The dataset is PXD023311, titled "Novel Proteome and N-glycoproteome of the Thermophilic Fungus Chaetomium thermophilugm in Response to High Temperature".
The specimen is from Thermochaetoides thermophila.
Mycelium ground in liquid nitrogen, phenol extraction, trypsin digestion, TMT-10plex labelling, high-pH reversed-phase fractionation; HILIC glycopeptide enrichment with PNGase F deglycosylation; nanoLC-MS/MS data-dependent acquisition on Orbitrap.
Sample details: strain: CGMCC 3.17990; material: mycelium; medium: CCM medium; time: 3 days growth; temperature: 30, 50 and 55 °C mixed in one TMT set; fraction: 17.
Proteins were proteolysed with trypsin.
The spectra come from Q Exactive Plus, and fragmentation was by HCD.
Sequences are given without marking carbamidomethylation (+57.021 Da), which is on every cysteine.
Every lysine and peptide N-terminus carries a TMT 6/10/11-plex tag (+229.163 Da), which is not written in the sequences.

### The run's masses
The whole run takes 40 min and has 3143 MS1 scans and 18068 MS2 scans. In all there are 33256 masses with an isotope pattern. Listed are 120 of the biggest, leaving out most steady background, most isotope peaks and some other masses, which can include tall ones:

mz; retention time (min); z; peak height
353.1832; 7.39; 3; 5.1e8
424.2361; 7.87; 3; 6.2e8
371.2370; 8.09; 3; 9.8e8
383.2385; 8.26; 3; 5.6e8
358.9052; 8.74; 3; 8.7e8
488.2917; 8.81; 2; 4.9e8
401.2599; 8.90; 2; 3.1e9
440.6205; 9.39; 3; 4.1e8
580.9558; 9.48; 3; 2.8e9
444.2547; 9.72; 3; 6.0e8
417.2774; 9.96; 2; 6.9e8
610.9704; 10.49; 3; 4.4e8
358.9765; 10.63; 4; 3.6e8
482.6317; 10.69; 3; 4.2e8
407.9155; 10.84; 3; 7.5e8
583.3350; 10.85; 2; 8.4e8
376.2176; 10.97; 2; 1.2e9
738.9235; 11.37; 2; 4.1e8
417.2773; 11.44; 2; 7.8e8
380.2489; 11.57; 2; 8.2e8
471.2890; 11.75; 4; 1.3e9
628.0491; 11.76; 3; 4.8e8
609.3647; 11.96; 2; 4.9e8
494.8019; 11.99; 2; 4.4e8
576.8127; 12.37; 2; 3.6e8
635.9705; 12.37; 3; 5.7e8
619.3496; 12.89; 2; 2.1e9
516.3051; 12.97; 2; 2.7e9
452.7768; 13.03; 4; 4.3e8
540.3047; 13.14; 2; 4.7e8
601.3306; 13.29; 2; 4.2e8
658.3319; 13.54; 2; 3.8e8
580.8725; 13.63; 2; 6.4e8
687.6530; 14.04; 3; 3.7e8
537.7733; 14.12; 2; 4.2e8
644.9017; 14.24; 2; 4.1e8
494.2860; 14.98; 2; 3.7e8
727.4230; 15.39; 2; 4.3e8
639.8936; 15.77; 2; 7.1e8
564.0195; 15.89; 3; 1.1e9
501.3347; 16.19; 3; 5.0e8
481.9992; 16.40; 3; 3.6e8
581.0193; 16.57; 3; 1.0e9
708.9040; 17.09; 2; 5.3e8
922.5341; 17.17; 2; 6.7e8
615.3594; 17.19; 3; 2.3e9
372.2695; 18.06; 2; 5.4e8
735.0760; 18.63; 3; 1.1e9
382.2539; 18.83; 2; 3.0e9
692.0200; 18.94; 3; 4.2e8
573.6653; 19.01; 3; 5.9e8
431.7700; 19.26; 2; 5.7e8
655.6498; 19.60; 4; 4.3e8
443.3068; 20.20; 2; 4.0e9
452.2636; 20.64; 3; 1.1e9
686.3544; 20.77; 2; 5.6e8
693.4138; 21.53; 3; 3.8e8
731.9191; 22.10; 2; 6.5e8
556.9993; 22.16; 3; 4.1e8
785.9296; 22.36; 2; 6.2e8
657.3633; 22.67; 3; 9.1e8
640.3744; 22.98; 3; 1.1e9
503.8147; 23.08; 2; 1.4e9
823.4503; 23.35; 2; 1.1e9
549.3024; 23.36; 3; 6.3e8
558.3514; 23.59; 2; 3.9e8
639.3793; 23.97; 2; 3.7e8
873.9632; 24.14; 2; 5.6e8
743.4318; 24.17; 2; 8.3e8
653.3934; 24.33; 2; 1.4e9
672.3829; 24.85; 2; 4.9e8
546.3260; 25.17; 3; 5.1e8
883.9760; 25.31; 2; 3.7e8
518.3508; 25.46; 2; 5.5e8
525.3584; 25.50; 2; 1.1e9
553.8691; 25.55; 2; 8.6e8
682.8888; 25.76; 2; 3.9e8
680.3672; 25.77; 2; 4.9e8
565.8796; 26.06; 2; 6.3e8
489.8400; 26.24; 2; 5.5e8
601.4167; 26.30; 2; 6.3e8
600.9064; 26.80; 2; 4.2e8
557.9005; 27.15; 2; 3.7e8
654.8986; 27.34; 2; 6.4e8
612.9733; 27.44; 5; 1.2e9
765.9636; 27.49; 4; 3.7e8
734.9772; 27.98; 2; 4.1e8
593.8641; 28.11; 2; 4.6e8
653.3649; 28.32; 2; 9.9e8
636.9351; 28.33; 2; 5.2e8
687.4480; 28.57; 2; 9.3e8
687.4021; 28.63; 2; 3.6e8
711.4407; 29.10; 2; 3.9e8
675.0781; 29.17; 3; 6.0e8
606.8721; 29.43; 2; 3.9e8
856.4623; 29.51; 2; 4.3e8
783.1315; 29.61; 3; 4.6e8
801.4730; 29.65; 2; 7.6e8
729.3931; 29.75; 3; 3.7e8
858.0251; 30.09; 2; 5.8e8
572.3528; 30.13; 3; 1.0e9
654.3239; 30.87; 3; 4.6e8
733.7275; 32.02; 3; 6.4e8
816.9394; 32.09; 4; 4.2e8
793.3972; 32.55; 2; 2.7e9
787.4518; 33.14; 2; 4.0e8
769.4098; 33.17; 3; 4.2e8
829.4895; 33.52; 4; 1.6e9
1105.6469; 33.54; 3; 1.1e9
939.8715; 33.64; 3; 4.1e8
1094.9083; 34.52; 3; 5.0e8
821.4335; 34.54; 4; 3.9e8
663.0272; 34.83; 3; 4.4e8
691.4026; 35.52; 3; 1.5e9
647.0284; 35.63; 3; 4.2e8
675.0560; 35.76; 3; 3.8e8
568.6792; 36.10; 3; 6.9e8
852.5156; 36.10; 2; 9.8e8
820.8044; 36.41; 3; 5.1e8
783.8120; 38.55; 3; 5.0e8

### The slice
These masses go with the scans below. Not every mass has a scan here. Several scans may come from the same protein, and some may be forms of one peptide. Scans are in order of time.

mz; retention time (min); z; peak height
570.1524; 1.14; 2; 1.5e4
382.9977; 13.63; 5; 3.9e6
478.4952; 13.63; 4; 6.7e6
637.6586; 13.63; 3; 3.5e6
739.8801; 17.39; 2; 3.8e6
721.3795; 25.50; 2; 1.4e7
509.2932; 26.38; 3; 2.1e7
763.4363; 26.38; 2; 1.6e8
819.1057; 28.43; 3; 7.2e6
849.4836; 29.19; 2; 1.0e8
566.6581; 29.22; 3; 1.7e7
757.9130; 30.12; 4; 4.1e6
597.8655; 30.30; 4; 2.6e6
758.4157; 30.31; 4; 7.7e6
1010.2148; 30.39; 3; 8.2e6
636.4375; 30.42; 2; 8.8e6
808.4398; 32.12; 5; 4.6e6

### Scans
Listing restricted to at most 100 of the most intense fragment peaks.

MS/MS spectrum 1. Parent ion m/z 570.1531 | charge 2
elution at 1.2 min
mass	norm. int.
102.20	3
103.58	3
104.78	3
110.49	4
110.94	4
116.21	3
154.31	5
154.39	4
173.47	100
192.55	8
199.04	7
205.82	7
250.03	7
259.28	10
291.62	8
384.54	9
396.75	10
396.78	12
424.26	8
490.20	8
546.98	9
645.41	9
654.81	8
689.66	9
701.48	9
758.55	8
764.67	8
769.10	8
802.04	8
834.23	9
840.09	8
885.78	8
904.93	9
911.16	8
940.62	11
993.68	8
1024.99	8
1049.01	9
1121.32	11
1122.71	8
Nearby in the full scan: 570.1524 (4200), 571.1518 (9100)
Peptide call: no peptide assigned

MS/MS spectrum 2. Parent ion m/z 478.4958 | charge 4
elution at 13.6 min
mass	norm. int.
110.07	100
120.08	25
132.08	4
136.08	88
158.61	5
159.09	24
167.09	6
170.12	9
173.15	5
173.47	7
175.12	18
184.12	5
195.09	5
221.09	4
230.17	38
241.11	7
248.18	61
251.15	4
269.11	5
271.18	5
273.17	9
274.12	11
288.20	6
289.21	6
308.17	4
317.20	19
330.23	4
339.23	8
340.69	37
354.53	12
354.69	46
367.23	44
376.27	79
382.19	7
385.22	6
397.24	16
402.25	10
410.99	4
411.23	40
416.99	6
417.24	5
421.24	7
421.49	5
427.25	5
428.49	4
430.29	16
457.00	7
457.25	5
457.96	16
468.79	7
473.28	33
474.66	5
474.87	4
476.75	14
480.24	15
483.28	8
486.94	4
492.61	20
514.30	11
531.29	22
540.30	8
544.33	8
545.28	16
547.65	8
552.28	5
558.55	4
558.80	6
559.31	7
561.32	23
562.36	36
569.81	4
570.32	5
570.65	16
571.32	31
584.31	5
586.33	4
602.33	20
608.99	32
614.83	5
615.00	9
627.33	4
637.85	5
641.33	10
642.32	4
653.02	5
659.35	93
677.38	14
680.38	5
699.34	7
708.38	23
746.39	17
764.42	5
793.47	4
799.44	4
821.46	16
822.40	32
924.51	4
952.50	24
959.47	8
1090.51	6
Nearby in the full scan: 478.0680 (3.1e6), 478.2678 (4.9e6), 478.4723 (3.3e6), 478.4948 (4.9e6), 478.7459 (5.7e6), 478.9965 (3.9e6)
Peptide call: HFGHLMHYGEANIR
Reliability: 99%
From: 26S proteasome regulatory subunit RPN1 (CTHT_0033320, G0S5K9, Chaetomium thermophilum)
Matched peaks:
m/z 110.07: imm(H)
m/z 659.35: y6
m/z 136.08: imm(Y)
m/z 354.69: b4++
m/z 367.23: b1
m/z 411.23: b5++
m/z 230.17: tag ion
m/z 473.28: y4
m/z 822.40: y7
m/z 571.32: b3
m/z 120.08: imm(F)
m/z 952.50: b6
m/z 708.38: b4
m/z 602.33: y5
m/z 175.12: y1
m/z 545.28: b7++
m/z 821.46: b5
m/z 480.24: y8++
m/z 476.75: b6++
m/z 514.30: b2
m/z 402.25: y3
m/z 641.33: y6-H2O
m/z 339.23: a1
m/z 959.47: y8
m/z 241.11: internal MH-CO
m/z 699.34: y12++
m/z 382.19: internal HLM
m/z 385.22: y3-NH3
m/z 288.20: y2
m/z 167.09: internal GH-CO
m/z 1090.51: y9
m/z 269.11: internal MH
m/z 680.38: a4
m/z 584.31: y5-H2O
m/z 195.09: internal GH
m/z 271.18: y2-NH3
m/z 184.12: b1++
m/z 642.32: y6-NH3
m/z 308.17: internal GHL
m/z 221.09: internal YG
m/z 251.15: internal HL
m/z 793.47: a5
m/z 924.51: a6

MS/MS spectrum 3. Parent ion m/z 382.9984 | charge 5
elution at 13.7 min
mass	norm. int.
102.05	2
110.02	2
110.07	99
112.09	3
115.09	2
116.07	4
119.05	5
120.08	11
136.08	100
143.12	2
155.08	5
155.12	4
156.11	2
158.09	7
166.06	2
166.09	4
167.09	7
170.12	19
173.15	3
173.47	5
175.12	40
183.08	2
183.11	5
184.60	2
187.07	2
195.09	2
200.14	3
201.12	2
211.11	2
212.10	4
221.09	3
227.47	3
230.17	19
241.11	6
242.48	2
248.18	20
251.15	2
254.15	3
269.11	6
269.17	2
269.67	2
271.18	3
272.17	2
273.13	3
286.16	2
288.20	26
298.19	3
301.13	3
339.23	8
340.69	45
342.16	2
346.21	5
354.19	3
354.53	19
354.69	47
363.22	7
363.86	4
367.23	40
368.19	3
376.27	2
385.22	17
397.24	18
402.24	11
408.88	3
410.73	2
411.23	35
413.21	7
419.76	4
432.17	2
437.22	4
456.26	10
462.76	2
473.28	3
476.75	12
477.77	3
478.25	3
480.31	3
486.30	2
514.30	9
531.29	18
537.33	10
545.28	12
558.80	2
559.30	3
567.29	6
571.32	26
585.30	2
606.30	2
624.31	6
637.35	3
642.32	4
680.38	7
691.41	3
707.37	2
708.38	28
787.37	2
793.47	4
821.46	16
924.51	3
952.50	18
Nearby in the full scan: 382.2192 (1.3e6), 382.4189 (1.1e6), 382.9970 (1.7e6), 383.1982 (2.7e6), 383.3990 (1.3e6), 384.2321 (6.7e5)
Same neutral mass as scan 2, at another charge and at about the same time. Recurring here: that scan's b5++, b6, b6++, b7++, y1, y2, y3 and y4.
Peptide call: HFGHLMHYGEANIR
Reliability: 99%
From: 26S proteasome regulatory subunit RPN1 (CTHT_0033320, G0S5K9, Chaetomium thermophilum)
Matched peaks:
m/z 136.08: imm(Y)
m/z 110.07: imm(H)
m/z 354.69: b4++
m/z 367.23: b1
m/z 175.12: y1
m/z 411.23: b5++
m/z 708.38: b4
m/z 288.20: y2
m/z 571.32: b3
m/z 230.17: tag ion
m/z 952.50: b6
m/z 385.22: y3-NH3
m/z 821.46: b5
m/z 545.28: b7++
m/z 476.75: b6++
m/z 402.24: y3
m/z 120.08: imm(F)
m/z 456.26: y4-NH3
m/z 514.30: b2
m/z 339.23: a1
m/z 158.09: y1-NH3
m/z 680.38: a4
m/z 167.09: internal GH-CO
m/z 241.11: internal MH-CO
m/z 269.11: internal MH
m/z 363.86: b7+++
m/z 793.47: a5
m/z 437.22: b9+++
m/z 642.32: y6-NH3
m/z 112.09: imm(R-NH3)
m/z 473.28: y4
m/z 221.09: internal YG
m/z 273.13: internal HY-CO
m/z 271.18: y2-NH3
m/z 301.13: internal HY
m/z 924.51: a6
m/z 585.30: y5-NH3
m/z 251.15: internal HL
m/z 187.07: internal GE
m/z 486.30: a2
m/z 102.05: imm(E)
m/z 432.17: internal MHY
m/z 342.16: internal FGH
m/z 286.16: b3++
m/z 195.09: internal GH

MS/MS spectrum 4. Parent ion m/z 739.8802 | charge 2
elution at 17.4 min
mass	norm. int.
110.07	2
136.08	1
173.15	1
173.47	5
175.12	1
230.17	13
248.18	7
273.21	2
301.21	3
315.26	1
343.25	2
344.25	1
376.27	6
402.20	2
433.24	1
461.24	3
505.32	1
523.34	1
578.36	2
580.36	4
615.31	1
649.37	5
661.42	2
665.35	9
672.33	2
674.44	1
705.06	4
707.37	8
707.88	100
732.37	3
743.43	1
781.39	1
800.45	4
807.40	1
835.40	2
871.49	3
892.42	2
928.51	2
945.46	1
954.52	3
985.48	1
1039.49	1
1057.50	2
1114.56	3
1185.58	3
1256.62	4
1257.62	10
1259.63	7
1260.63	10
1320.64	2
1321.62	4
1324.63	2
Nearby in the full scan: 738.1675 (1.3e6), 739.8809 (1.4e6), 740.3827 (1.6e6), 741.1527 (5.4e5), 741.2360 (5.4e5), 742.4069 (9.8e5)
Peptide call: ACM[+15.9949]AGYGFK
Reliability: 90%
From: Putative DNA binding protein (CTHT_0057050, G0SCF7, Chaetomium thermophilum)
Matched peaks:
m/z 707.88: prec-CH4SO++
m/z 230.17: tag ion
m/z 376.27: y1
m/z 580.36: y3
m/z 800.45: y5
m/z 1114.56: y8-CH4SO
m/z 301.21: b1
m/z 871.49: y6
m/z 461.24: b2
m/z 954.52: y7-CH4SO
m/z 273.21: a1
m/z 672.33: b5-CH4SO
m/z 835.40: b6-CH4SO
m/z 892.42: b7-CH4SO
m/z 433.24: a2
m/z 523.34: y2
m/z 615.31: b4-CH4SO
m/z 743.43: y4
m/z 1039.49: b8-CH4SO
m/z 136.08: imm(Y)

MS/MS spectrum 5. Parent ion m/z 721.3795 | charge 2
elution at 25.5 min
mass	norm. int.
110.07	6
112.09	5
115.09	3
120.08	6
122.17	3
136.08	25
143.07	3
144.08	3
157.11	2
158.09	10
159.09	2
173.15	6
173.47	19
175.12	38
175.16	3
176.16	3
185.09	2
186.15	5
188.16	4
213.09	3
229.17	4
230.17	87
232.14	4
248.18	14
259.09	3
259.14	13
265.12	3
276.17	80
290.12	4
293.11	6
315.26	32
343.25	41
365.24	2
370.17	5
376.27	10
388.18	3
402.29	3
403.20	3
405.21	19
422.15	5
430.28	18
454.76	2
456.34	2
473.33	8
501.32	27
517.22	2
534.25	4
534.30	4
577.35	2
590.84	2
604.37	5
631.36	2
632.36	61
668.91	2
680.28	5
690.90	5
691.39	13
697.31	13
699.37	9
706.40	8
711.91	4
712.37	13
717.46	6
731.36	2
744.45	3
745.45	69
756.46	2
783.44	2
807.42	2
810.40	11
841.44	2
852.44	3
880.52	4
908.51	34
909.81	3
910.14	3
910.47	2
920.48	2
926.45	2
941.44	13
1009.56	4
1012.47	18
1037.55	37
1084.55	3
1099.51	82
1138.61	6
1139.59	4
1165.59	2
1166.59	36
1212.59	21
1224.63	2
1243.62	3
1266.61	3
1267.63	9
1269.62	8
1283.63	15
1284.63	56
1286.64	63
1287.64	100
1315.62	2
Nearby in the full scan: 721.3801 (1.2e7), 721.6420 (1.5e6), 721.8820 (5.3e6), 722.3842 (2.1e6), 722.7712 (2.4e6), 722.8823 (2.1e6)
Peptide call: ISAMIYEETR
Reliability: 99%
From: Histone H4 (CTHT_0002990, G0RZH6, Chaetomium thermophilum)
Matched peaks:
m/z 230.17: tag ion
m/z 1099.51: y9
m/z 276.17: y2
m/z 745.45: b5
m/z 632.36: b4
m/z 343.25: b1
m/z 175.12: y1
m/z 1037.55: b7
m/z 1166.59: b8
m/z 908.51: b6
m/z 315.26: a1
m/z 501.32: b3
m/z 136.08: imm(Y)
m/z 405.21: y3
m/z 430.28: b2
m/z 1012.47: y8
m/z 259.14: y2-NH3
m/z 941.44: y7
m/z 712.37: prec-H2O++
m/z 697.31: y5
m/z 810.40: y6
m/z 158.09: y1-NH3
m/z 473.33: a3
m/z 717.46: a5
m/z 293.11: internal YE
m/z 422.15: internal YEE
m/z 604.37: a4
m/z 680.28: y5-NH3
m/z 112.09: imm(R-NH3)
m/z 1009.56: a7
m/z 880.52: a6
m/z 290.12: internal SAM
m/z 534.25: y4
m/z 403.20: internal SAMI
m/z 388.18: y3-NH3
m/z 265.12: internal YE-CO
m/z 402.29: a2
m/z 259.09: internal EE
m/z 157.11: y1-H2O
m/z 517.22: y4-NH3

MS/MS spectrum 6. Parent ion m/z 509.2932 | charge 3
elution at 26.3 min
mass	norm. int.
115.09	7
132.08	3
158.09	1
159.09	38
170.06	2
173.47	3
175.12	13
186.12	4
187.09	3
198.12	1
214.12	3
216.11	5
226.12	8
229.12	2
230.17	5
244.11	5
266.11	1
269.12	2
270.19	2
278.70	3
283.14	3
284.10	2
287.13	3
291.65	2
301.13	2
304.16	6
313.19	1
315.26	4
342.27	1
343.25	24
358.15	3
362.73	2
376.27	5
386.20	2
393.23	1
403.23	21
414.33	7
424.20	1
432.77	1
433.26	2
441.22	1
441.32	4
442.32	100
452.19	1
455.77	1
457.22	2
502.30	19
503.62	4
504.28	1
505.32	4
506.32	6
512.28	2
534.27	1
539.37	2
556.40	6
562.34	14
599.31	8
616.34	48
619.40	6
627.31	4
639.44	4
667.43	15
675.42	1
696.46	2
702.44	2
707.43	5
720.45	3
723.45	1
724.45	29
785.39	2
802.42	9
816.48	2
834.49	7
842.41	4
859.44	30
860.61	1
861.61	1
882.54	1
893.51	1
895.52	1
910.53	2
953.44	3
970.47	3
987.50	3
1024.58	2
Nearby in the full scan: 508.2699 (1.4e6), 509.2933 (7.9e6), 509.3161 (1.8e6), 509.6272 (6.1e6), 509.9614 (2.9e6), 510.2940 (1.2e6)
Peptide call: LVPQGWNVVER
Reliability: 99%
From: Branched-chain-amino-acid aminotransferase (CTHT_0042870, G0SAN1, Chaetomium thermophilum)
Matched peaks:
m/z 442.32: b2
m/z 616.34: y5
m/z 159.09: imm(W)
m/z 859.44: y7
m/z 724.45: b5
m/z 343.25: b1
m/z 403.23: y3
m/z 502.30: y4
m/z 667.43: b4
m/z 175.12: y1
m/z 802.42: y6
m/z 226.12: internal PQ
m/z 599.31: y5-NH3
m/z 414.33: a2
m/z 304.16: y2
m/z 707.43: b5-NH3
m/z 230.17: tag ion
m/z 244.11: internal GW
m/z 216.11: internal GW-CO
m/z 842.41: y7-NH3
m/z 315.26: a1
m/z 639.44: a4
m/z 186.12: internal NV-CO
m/z 503.62: prec-NH3+++
m/z 970.47: y8-NH3
m/z 287.13: y2-NH3
m/z 283.14: internal PQG
m/z 987.50: y8
m/z 214.12: internal NV
m/z 358.15: internal GWN
m/z 386.20: y3-NH3
m/z 457.22: internal GWNV
m/z 696.46: a5
m/z 301.13: internal WN
m/z 229.12: internal VE
m/z 539.37: b3
m/z 785.39: y6-NH3
m/z 1024.58: b7
m/z 910.53: b6
m/z 313.19: internal NVV
m/z 893.51: b6-NH3
m/z 158.09: y1-NH3
m/z 882.54: a6
m/z 534.27: y9-NH3++
m/z 198.12: internal PQ-CO

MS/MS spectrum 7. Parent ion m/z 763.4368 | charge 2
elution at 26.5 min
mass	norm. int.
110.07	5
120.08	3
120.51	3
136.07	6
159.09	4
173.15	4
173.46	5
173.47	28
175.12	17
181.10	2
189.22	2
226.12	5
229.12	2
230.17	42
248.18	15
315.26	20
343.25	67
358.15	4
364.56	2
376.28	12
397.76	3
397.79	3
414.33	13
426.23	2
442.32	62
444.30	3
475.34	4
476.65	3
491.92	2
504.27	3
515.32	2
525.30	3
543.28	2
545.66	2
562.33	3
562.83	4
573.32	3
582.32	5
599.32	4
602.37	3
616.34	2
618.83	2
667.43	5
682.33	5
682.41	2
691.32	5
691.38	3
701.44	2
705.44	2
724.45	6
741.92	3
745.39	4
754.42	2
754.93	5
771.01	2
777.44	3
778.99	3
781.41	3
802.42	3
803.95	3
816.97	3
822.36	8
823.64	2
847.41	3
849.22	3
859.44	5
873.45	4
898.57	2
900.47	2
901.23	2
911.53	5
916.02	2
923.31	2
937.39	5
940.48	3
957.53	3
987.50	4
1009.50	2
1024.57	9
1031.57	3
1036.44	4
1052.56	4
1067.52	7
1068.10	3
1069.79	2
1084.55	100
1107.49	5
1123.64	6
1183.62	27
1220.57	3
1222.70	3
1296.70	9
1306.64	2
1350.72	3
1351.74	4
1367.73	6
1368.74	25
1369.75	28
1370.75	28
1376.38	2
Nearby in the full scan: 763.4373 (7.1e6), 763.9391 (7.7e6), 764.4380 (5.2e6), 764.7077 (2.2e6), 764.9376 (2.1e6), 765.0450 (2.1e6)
The same neutral mass as scan 6, in a different charge state and at about the same time. Shared peaks include that scan's b4, b5, b7, y1, y5, y6, y7 and y8.
Peptide call: LVPQGWNVVER
Reliability: 99%
From: Branched-chain-amino-acid aminotransferase (CTHT_0042870, G0SAN1, Chaetomium thermophilum)
Matched peaks:
m/z 1084.55: y9
m/z 343.25: b1
m/z 442.32: b2
m/z 230.17: tag ion
m/z 1183.62: y10
m/z 315.26: a1
m/z 175.12: y1
m/z 414.33: a2
m/z 1024.57: b7
m/z 1067.52: y9-NH3
m/z 724.45: b5
m/z 1123.64: b8
m/z 754.93: prec-NH3++
m/z 859.44: y7
m/z 667.43: b4
m/z 226.12: internal PQ
m/z 1351.74: b10
m/z 987.50: y8
m/z 159.09: imm(W)
m/z 599.32: y5-NH3
m/z 358.15: internal GWN
m/z 802.42: y6
m/z 616.34: y5
m/z 229.12: internal VE
m/z 754.42: prec-H2O++

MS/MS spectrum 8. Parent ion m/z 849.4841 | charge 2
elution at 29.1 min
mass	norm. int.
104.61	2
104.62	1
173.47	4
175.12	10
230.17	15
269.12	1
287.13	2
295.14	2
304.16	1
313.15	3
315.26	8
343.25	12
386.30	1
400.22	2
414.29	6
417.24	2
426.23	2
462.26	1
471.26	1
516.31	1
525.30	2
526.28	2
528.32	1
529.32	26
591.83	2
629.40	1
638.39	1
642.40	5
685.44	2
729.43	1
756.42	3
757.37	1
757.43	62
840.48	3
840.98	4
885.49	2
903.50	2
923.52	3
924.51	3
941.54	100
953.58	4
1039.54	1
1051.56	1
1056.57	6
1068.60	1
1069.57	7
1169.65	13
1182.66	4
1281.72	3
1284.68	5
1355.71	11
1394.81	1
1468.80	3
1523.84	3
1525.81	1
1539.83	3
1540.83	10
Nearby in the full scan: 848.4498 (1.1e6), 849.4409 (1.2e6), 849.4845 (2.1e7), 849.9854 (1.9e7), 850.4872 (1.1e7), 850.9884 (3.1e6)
Peptide call: LADIDPSQLVIER
Reliability: 99%
From: Branched-chain-amino-acid aminotransferase (CTHT_0042870, G0SAN1, Chaetomium thermophilum)
Matched peaks:
m/z 941.54: y8
m/z 757.43: b5
m/z 529.32: b3
m/z 230.17: tag ion
m/z 1169.65: y10
m/z 343.25: b1
m/z 1355.71: y12
m/z 175.12: y1
m/z 315.26: a1
m/z 1069.57: b8
m/z 1056.57: y9
m/z 414.29: b2
m/z 642.40: b4
m/z 1284.68: y11
m/z 1182.66: b9
m/z 840.98: prec-H2O++ 13C
m/z 1281.72: b10
m/z 840.48: prec-H2O++
m/z 924.51: y8-NH3
m/z 923.52: y8-H2O
m/z 313.15: internal PSQ
m/z 1523.84: b12
m/z 525.30: internal PSQLV
m/z 426.23: internal PSQL
m/z 400.22: y3-NH3
m/z 295.14: internal PSQ-H2O
m/z 417.24: y3
m/z 287.13: y2-NH3
m/z 629.40: y5
m/z 1394.81: b11
m/z 729.43: a5
m/z 638.39: internal PSQLVI
m/z 304.16: y2
m/z 386.30: a2
m/z 1051.56: b8-H2O
m/z 516.31: y4
m/z 1039.54: y9-NH3

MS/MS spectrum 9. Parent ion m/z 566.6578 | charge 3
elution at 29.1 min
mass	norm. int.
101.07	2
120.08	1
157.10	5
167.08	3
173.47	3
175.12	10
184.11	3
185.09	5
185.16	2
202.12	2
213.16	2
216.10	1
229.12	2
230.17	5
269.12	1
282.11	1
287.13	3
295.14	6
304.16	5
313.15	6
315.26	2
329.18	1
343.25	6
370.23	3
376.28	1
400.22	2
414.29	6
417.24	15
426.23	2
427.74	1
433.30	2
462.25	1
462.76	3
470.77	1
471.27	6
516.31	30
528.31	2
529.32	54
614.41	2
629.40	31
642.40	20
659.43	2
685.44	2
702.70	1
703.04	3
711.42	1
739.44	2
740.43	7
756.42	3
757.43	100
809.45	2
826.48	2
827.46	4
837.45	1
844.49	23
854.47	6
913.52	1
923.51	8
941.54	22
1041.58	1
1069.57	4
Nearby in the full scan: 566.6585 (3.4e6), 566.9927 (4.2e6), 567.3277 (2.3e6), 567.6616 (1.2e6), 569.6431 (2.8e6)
Same neutral mass as scan 8, at another charge and at about the same time. The peaks in common include scan 8's b5, b8, y1, y2, y3, y4, y5 and y8.
Peptide call: LADIDPSQLVIER
Reliability: 99%
From: Branched-chain-amino-acid aminotransferase (CTHT_0042870, G0SAN1, Chaetomium thermophilum)
Matched peaks:
m/z 757.43: b5
m/z 529.32: b3
m/z 629.40: y5
m/z 516.31: y4
m/z 844.49: y7
m/z 941.54: y8
m/z 642.40: b4
m/z 417.24: y3
m/z 175.12: y1
m/z 740.43: y6-NH3
m/z 414.29: b2
m/z 313.15: internal PSQ
m/z 471.27: y8++
m/z 295.14: internal PSQ-H2O
m/z 854.47: b6
m/z 343.25: b1
m/z 185.09: internal PS
m/z 304.16: y2
m/z 157.10: internal PS-CO
m/z 230.17: tag ion
m/z 827.46: y7-NH3
m/z 1069.57: b8
m/z 167.08: internal PS-H2O
m/z 287.13: y2-NH3
m/z 370.23: y6-H2O++
m/z 462.76: y8-NH3++
m/z 315.26: a1
m/z 426.23: internal PSQL
m/z 400.22: y3-NH3
m/z 826.48: y7-H2O
m/z 739.44: y6-H2O
m/z 213.16: internal LV
m/z 229.12: internal DI
m/z 101.07: imm(Q)
m/z 185.16: internal LV-CO
m/z 614.41: a4
m/z 216.10: internal SQ
m/z 329.18: internal SQL
m/z 1041.58: a8

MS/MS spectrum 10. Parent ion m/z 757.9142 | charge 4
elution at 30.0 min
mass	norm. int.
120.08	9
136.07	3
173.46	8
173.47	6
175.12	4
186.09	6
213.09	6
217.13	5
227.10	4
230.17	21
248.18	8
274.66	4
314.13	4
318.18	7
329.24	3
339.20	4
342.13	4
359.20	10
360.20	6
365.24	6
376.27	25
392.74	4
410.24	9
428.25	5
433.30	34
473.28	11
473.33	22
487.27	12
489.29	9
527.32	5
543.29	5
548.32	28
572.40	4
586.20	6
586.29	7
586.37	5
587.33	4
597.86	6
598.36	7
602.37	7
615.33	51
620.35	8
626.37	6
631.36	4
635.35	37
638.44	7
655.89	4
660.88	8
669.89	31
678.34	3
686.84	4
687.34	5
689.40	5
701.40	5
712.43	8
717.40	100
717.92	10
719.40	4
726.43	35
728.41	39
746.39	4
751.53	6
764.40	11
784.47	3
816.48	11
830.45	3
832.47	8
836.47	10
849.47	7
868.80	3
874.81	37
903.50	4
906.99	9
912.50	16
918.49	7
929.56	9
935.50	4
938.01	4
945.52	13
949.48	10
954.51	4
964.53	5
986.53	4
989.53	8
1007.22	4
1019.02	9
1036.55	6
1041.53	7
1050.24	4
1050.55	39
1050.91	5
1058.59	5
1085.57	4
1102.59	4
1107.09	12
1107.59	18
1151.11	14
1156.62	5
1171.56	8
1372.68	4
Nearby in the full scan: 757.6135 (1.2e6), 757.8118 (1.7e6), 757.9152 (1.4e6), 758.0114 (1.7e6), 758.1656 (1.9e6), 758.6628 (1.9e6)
Peptide call: DAAQIPESLKGEN[+0.9840]GTEIVPFLAGGR
Reliability: 98%
From: dihydroorotase (CTHT_0063400, G0SED9, Chaetomium thermophilum)
Matched peaks:
m/z 717.40: y7
m/z 615.33: b4
m/z 1050.55: b16++
m/z 728.41: b5
m/z 230.17: tag ion
m/z 1107.59: b17++ 13C
m/z 1151.11: y20++
m/z 1107.09: b17++
m/z 487.27: b3
m/z 473.28: y5
m/z 816.48: y8
m/z 359.20: y7++
m/z 906.99: b13++
m/z 120.08: imm(F)
m/z 929.56: y9
m/z 410.24: internal AQIP
m/z 620.35: y6
m/z 1041.53: b8
m/z 849.47: b12++
m/z 186.09: internal AGG
m/z 360.20: y4
m/z 1156.62: b18++
m/z 543.29: internal PFLAGG
m/z 1058.59: y10
m/z 175.12: y1
m/z 935.50: b14++
m/z 954.51: b7
m/z 938.01: y16++
m/z 587.33: a4
m/z 314.13: internal PES
m/z 1102.59: y19++
m/z 339.20: internal QIP
m/z 784.47: internal PESLK

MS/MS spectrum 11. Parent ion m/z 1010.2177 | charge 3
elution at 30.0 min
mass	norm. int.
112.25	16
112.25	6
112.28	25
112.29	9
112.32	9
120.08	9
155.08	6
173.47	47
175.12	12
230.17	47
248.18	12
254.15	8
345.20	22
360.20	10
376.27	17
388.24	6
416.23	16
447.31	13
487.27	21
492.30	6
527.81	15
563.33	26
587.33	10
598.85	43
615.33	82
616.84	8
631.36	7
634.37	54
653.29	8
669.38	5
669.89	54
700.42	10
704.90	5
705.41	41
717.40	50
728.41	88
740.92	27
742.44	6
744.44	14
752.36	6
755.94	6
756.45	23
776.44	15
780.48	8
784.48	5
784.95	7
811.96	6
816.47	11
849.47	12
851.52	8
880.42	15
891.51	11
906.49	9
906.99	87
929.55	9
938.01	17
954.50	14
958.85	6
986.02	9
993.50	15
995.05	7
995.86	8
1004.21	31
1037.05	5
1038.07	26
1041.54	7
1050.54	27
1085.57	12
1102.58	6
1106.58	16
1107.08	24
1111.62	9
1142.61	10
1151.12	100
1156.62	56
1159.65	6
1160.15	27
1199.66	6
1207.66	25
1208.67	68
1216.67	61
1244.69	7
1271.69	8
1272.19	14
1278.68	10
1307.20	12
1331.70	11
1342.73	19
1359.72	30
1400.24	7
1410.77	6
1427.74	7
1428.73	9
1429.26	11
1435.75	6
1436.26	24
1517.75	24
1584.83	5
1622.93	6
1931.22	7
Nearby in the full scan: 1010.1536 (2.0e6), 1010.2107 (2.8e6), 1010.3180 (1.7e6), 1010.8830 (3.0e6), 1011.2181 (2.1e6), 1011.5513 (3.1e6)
Same neutral mass as scan 10, in a different charge state and at about the same time. Shared peaks include scan 10's y1, y4, y7, y8, y9, y16++, y19++ and y20++.
Peptide call: DAAQIPESLKGEN[+0.9840]GTEIVPFLAGGR
Reliability: 99%
From: dihydroorotase (CTHT_0063400, G0SED9, Chaetomium thermophilum)
Matched peaks:
m/z 1151.12: y20++
m/z 728.41: b5
m/z 906.99: b13++
m/z 615.33: b4
m/z 1216.67: y12
m/z 1156.62: b18++
m/z 717.40: y7
m/z 230.17: tag ion
m/z 1004.21: prec-H2O+++
m/z 1050.54: b16++
m/z 1038.07: y18++
m/z 1207.66: y21++
m/z 1107.08: b17++
m/z 1517.75: y15
m/z 756.45: b10++
m/z 345.20: b1
m/z 487.27: b3
m/z 1342.73: y24++
m/z 938.01: y16++
m/z 416.23: b2
m/z 776.44: b11-NH3++
m/z 1272.19: y22++ 13C
m/z 954.50: b7
m/z 175.12: y1
m/z 1307.20: y23++
m/z 849.47: b12++
m/z 1331.70: y13
m/z 816.47: y8
m/z 1142.61: y11-NH3
m/z 700.42: a5
m/z 587.33: a4
m/z 360.20: y4
m/z 1278.68: b20++
m/z 929.55: y9
m/z 986.02: b15++
m/z 120.08: imm(F)
m/z 1271.69: y22++
m/z 1041.54: b8
m/z 784.95: b11++
m/z 1159.65: y11
m/z 388.24: a2
m/z 1102.58: y19++
m/z 784.48: internal PESLK

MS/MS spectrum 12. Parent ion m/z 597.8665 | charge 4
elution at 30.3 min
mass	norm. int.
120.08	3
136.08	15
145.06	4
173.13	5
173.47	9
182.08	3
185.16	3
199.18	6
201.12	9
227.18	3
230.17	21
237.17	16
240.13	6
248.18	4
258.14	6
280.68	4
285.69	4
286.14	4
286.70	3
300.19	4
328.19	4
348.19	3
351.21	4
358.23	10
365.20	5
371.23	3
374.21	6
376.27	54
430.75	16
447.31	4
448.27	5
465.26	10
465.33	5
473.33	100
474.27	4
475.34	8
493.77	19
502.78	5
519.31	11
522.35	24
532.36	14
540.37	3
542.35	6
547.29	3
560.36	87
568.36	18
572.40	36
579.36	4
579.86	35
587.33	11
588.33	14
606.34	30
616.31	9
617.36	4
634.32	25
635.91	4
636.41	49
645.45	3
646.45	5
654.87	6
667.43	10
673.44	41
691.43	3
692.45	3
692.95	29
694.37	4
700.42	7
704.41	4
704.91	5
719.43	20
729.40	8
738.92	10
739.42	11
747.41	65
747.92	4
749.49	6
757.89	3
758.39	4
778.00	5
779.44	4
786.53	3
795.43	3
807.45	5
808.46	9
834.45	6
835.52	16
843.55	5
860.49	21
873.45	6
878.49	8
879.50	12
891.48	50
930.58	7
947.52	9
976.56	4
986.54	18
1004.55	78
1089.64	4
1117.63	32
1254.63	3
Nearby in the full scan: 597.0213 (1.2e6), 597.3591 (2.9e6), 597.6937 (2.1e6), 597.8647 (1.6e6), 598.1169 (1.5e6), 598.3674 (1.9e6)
Peptide call: AFASLN[+0.9840]GLLIDNKPVK
Reliability: 99%
From: Putative RNA annealing protein (CTHT_0005620, G0RY68, Chaetomium thermophilum)
Matched peaks:
m/z 376.27: y1
m/z 891.48: b7
m/z 636.41: y7++
m/z 572.40: y3
m/z 579.86: y6++
m/z 606.34: b4
m/z 692.95: y8++
m/z 522.35: y5++
m/z 230.17: tag ion
m/z 719.43: b5
m/z 835.52: y11++
m/z 588.33: b4-H2O
m/z 519.31: b3
m/z 587.33: internal DNK
m/z 201.12: internal SL
m/z 475.34: y2
m/z 700.42: internal IDNK
m/z 749.49: y9++
m/z 199.18: internal LL-CO
m/z 834.45: b6
m/z 778.00: y10++
m/z 465.33: y4++
m/z 173.13: internal SL-CO
m/z 448.27: b2
m/z 286.14: internal LN[+0.9840]G
m/z 286.70: y3++
m/z 691.43: a5
m/z 227.18: internal LL
m/z 120.08: imm(F)

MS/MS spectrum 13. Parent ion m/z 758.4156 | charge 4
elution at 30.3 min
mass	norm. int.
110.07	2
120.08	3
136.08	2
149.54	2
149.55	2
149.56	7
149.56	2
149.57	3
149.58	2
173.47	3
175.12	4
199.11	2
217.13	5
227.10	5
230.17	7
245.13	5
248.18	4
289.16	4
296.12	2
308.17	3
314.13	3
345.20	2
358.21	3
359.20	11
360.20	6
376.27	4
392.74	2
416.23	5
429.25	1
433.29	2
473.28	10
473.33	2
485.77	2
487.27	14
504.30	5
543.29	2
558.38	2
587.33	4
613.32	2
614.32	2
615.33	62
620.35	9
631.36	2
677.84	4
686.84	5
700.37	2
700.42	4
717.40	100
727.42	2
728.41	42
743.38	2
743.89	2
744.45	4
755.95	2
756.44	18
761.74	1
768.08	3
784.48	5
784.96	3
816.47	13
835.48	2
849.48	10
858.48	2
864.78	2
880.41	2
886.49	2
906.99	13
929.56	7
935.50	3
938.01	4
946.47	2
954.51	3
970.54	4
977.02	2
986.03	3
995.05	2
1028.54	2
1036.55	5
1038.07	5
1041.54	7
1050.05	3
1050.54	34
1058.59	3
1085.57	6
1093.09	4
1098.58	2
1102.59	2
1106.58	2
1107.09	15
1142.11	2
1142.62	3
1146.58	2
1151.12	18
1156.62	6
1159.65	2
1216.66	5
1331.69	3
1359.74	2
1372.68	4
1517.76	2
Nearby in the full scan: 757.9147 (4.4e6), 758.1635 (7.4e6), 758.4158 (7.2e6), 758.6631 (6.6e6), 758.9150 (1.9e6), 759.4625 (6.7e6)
Peptide call: DAAQIPESLKGEN[+0.9840]GTEIVPFLAGGR with an M+2 precursor
Reliability: 90%
From: dihydroorotase (CTHT_0063400, G0SED9, Chaetomium thermophilum)
Matched peaks:
m/z 717.40: y7
m/z 615.33: b4
m/z 728.41: b5
m/z 1050.54: b16++
m/z 756.44: b10++
m/z 1151.12: y20++
m/z 1107.09: b17++
m/z 487.27: b3
m/z 816.47: y8
m/z 906.99: b13++
m/z 359.20: y7++
m/z 473.28: y5
m/z 849.48: b12++
m/z 620.35: y6
m/z 230.17: tag ion
m/z 1041.54: b8
m/z 929.56: y9
m/z 1156.62: b18++
m/z 360.20: y4
m/z 245.13: internal PF
m/z 227.10: internal PE
m/z 784.48: internal PESLK
m/z 1216.66: y12
m/z 416.23: b2
m/z 217.13: internal PF-CO
m/z 1038.07: y18++
m/z 587.33: a4
m/z 938.01: y16++
m/z 700.42: a5
m/z 289.16: y3
m/z 175.12: y1
m/z 120.08: imm(F)
m/z 986.03: b15++
m/z 1142.62: y11-NH3
m/z 1058.59: y10
m/z 935.50: b14++
m/z 1331.69: y13
m/z 954.51: b7
m/z 358.21: internal PFL
m/z 314.13: internal PES
m/z 784.96: b11++
m/z 1098.58: b17-NH3++
m/z 1102.59: y19++
m/z 345.20: b1
m/z 296.12: internal PES-H2O
m/z 1142.11: y20-H2O++
m/z 199.11: internal PE-CO
m/z 1159.65: y11
m/z 1517.76: y15
m/z 977.02: b15-H2O++
m/z 558.38: internal SLK
m/z 429.25: internal PFLA

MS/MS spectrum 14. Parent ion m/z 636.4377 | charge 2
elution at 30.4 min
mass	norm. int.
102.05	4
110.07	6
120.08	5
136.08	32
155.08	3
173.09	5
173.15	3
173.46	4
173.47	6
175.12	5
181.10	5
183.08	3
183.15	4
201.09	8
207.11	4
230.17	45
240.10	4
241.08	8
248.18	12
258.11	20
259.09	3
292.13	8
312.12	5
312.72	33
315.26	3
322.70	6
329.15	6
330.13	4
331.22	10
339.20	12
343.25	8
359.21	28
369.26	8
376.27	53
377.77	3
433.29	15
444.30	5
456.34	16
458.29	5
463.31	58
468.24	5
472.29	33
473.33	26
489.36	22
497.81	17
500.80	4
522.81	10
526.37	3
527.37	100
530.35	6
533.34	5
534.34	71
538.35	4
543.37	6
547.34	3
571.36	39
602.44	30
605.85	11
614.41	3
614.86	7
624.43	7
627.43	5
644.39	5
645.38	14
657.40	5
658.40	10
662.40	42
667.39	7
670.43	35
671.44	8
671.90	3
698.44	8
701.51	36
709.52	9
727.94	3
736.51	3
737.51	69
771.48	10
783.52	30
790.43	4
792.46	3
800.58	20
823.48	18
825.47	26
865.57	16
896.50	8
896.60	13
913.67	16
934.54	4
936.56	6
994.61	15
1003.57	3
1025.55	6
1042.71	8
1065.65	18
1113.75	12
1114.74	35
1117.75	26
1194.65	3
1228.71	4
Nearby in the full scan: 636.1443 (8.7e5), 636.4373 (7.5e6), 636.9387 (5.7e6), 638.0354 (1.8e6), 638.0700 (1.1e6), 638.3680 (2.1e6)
Peptide call: ELVVLLK
Reliability: 99%
From: Kinetochore protein SPC25 (CTHT_0002500, G0RZC7, Chaetomium thermophilum)
Matched peaks:
m/z 376.27: y1
m/z 230.17: tag ion
m/z 571.36: b3
m/z 701.51: y4
m/z 670.43: b4
m/z 472.29: b2
m/z 602.44: y3
m/z 783.52: b5
m/z 359.21: b1
m/z 489.36: y2
m/z 800.58: y5
m/z 913.67: y6
m/z 896.60: b6
m/z 331.22: a1
m/z 543.37: a3
m/z 627.43: prec-H2O++
m/z 444.30: a2
m/z 102.05: imm(E)
Looks chimeric with: EVSLLYCLPQPK (3+), giving y2 473.33, b4 658.40, y4 698.44, b5 771.48, b6 934.54

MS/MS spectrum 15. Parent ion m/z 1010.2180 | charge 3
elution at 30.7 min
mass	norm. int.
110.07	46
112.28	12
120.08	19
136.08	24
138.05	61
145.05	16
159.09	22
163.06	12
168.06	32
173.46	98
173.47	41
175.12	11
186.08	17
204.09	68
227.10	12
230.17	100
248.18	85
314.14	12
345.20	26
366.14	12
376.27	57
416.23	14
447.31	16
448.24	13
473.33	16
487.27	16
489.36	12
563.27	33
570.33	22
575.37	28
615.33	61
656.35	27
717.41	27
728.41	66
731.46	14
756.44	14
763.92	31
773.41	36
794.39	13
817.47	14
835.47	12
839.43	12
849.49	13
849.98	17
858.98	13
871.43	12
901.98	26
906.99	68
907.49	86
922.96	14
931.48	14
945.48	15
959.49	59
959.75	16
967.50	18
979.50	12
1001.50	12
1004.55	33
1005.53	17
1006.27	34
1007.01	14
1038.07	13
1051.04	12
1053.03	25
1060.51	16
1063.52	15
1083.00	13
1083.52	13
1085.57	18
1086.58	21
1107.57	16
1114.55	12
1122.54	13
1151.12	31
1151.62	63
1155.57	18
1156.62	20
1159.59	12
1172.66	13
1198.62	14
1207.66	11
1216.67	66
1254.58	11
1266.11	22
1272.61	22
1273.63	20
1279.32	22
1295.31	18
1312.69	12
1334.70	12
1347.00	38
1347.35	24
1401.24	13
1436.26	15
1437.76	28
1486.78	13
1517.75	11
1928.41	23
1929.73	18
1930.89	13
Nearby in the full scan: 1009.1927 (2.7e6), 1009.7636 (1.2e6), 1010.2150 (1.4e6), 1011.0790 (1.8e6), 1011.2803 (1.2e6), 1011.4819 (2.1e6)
The same precursor as scan 11. Recurring here: that scan's b18++, y1, y7, y12, y15, y18++, y20++ and y21++.
Peptide call: DAAQIPESLKGEN[+0.9840]GTEIVPFLAGGR
Reliability: 85%
From: dihydroorotase (CTHT_0063400, G0SED9, Chaetomium thermophilum)
Matched peaks:
m/z 230.17: tag ion
m/z 907.49: b13++ 13C
m/z 906.99: b13++
m/z 1216.67: y12
m/z 728.41: b5
m/z 1151.62: y20++ 13C
m/z 615.33: b4
m/z 1004.55: prec-NH3+++
m/z 1151.12: y20++
m/z 717.41: y7
m/z 345.20: b1
m/z 1156.62: b18++
m/z 120.08: imm(F)
m/z 849.98: b12++ 13C
m/z 487.27: b3
m/z 416.23: b2
m/z 756.44: b10++
m/z 1038.07: y18++
m/z 849.49: b12++
m/z 314.14: internal PES
m/z 175.12: y1
m/z 1207.66: y21++
m/z 1517.75: y15

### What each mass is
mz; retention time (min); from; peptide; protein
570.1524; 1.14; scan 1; not assigned; -
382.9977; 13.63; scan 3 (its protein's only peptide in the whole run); HFGHLMHYGEANIR; 26S proteasome regulatory subunit RPN1 (G0S5K9) (rests on one peptide)
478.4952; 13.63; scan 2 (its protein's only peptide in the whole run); HFGHLMHYGEANIR; 26S proteasome regulatory subunit RPN1 (G0S5K9) (rests on one peptide)
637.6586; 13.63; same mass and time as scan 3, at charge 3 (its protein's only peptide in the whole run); HFGHLMHYGEANIR; 26S proteasome regulatory subunit RPN1 (G0S5K9) (rests on one peptide)
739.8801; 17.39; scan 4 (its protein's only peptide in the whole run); ACM[+15.9949]AGYGFK; Putative DNA binding protein (G0SCF7) (rests on one peptide)
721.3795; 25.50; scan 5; ISAMIYEETR; Histone H4 (G0RZH6)
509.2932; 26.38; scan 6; LVPQGWNVVER; Branched-chain-amino-acid aminotransferase (G0SAN1)
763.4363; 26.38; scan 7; LVPQGWNVVER; Branched-chain-amino-acid aminotransferase (G0SAN1)
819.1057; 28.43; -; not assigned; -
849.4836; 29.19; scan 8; LADIDPSQLVIER; Branched-chain-amino-acid aminotransferase (G0SAN1)
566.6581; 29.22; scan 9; LADIDPSQLVIER; Branched-chain-amino-acid aminotransferase (G0SAN1)
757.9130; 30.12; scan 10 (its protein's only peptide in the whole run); DAAQIPESLKGEN[+0.9840]GTEIVPFLAGGR; dihydroorotase (G0SED9) (rests on one peptide)
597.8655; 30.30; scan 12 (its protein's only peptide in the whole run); AFASLN[+0.9840]GLLIDNKPVK; Putative RNA annealing protein (G0RY68) (rests on one peptide)
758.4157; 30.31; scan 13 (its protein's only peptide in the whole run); DAAQIPESLKGEN[+0.9840]GTEIVPFLAGGR with an M+2 precursor; dihydroorotase (G0SED9) (rests on one peptide)
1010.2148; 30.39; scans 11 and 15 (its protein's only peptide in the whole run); DAAQIPESLKGEN[+0.9840]GTEIVPFLAGGR; dihydroorotase (G0SED9) (rests on one peptide)
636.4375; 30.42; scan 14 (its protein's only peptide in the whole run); ELVVLLK; Kinetochore protein SPC25 (G0RZC7) (rests on one peptide)
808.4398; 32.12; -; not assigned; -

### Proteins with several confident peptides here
- Scans 6, 7, 8 and 9: 2 peptides of Branched-chain-amino-acid aminotransferase (CTHT_0042870, G0SAN1, Chaetomium thermophilum). These scans cover residues 46-58 and 326-336 of its 414 residues.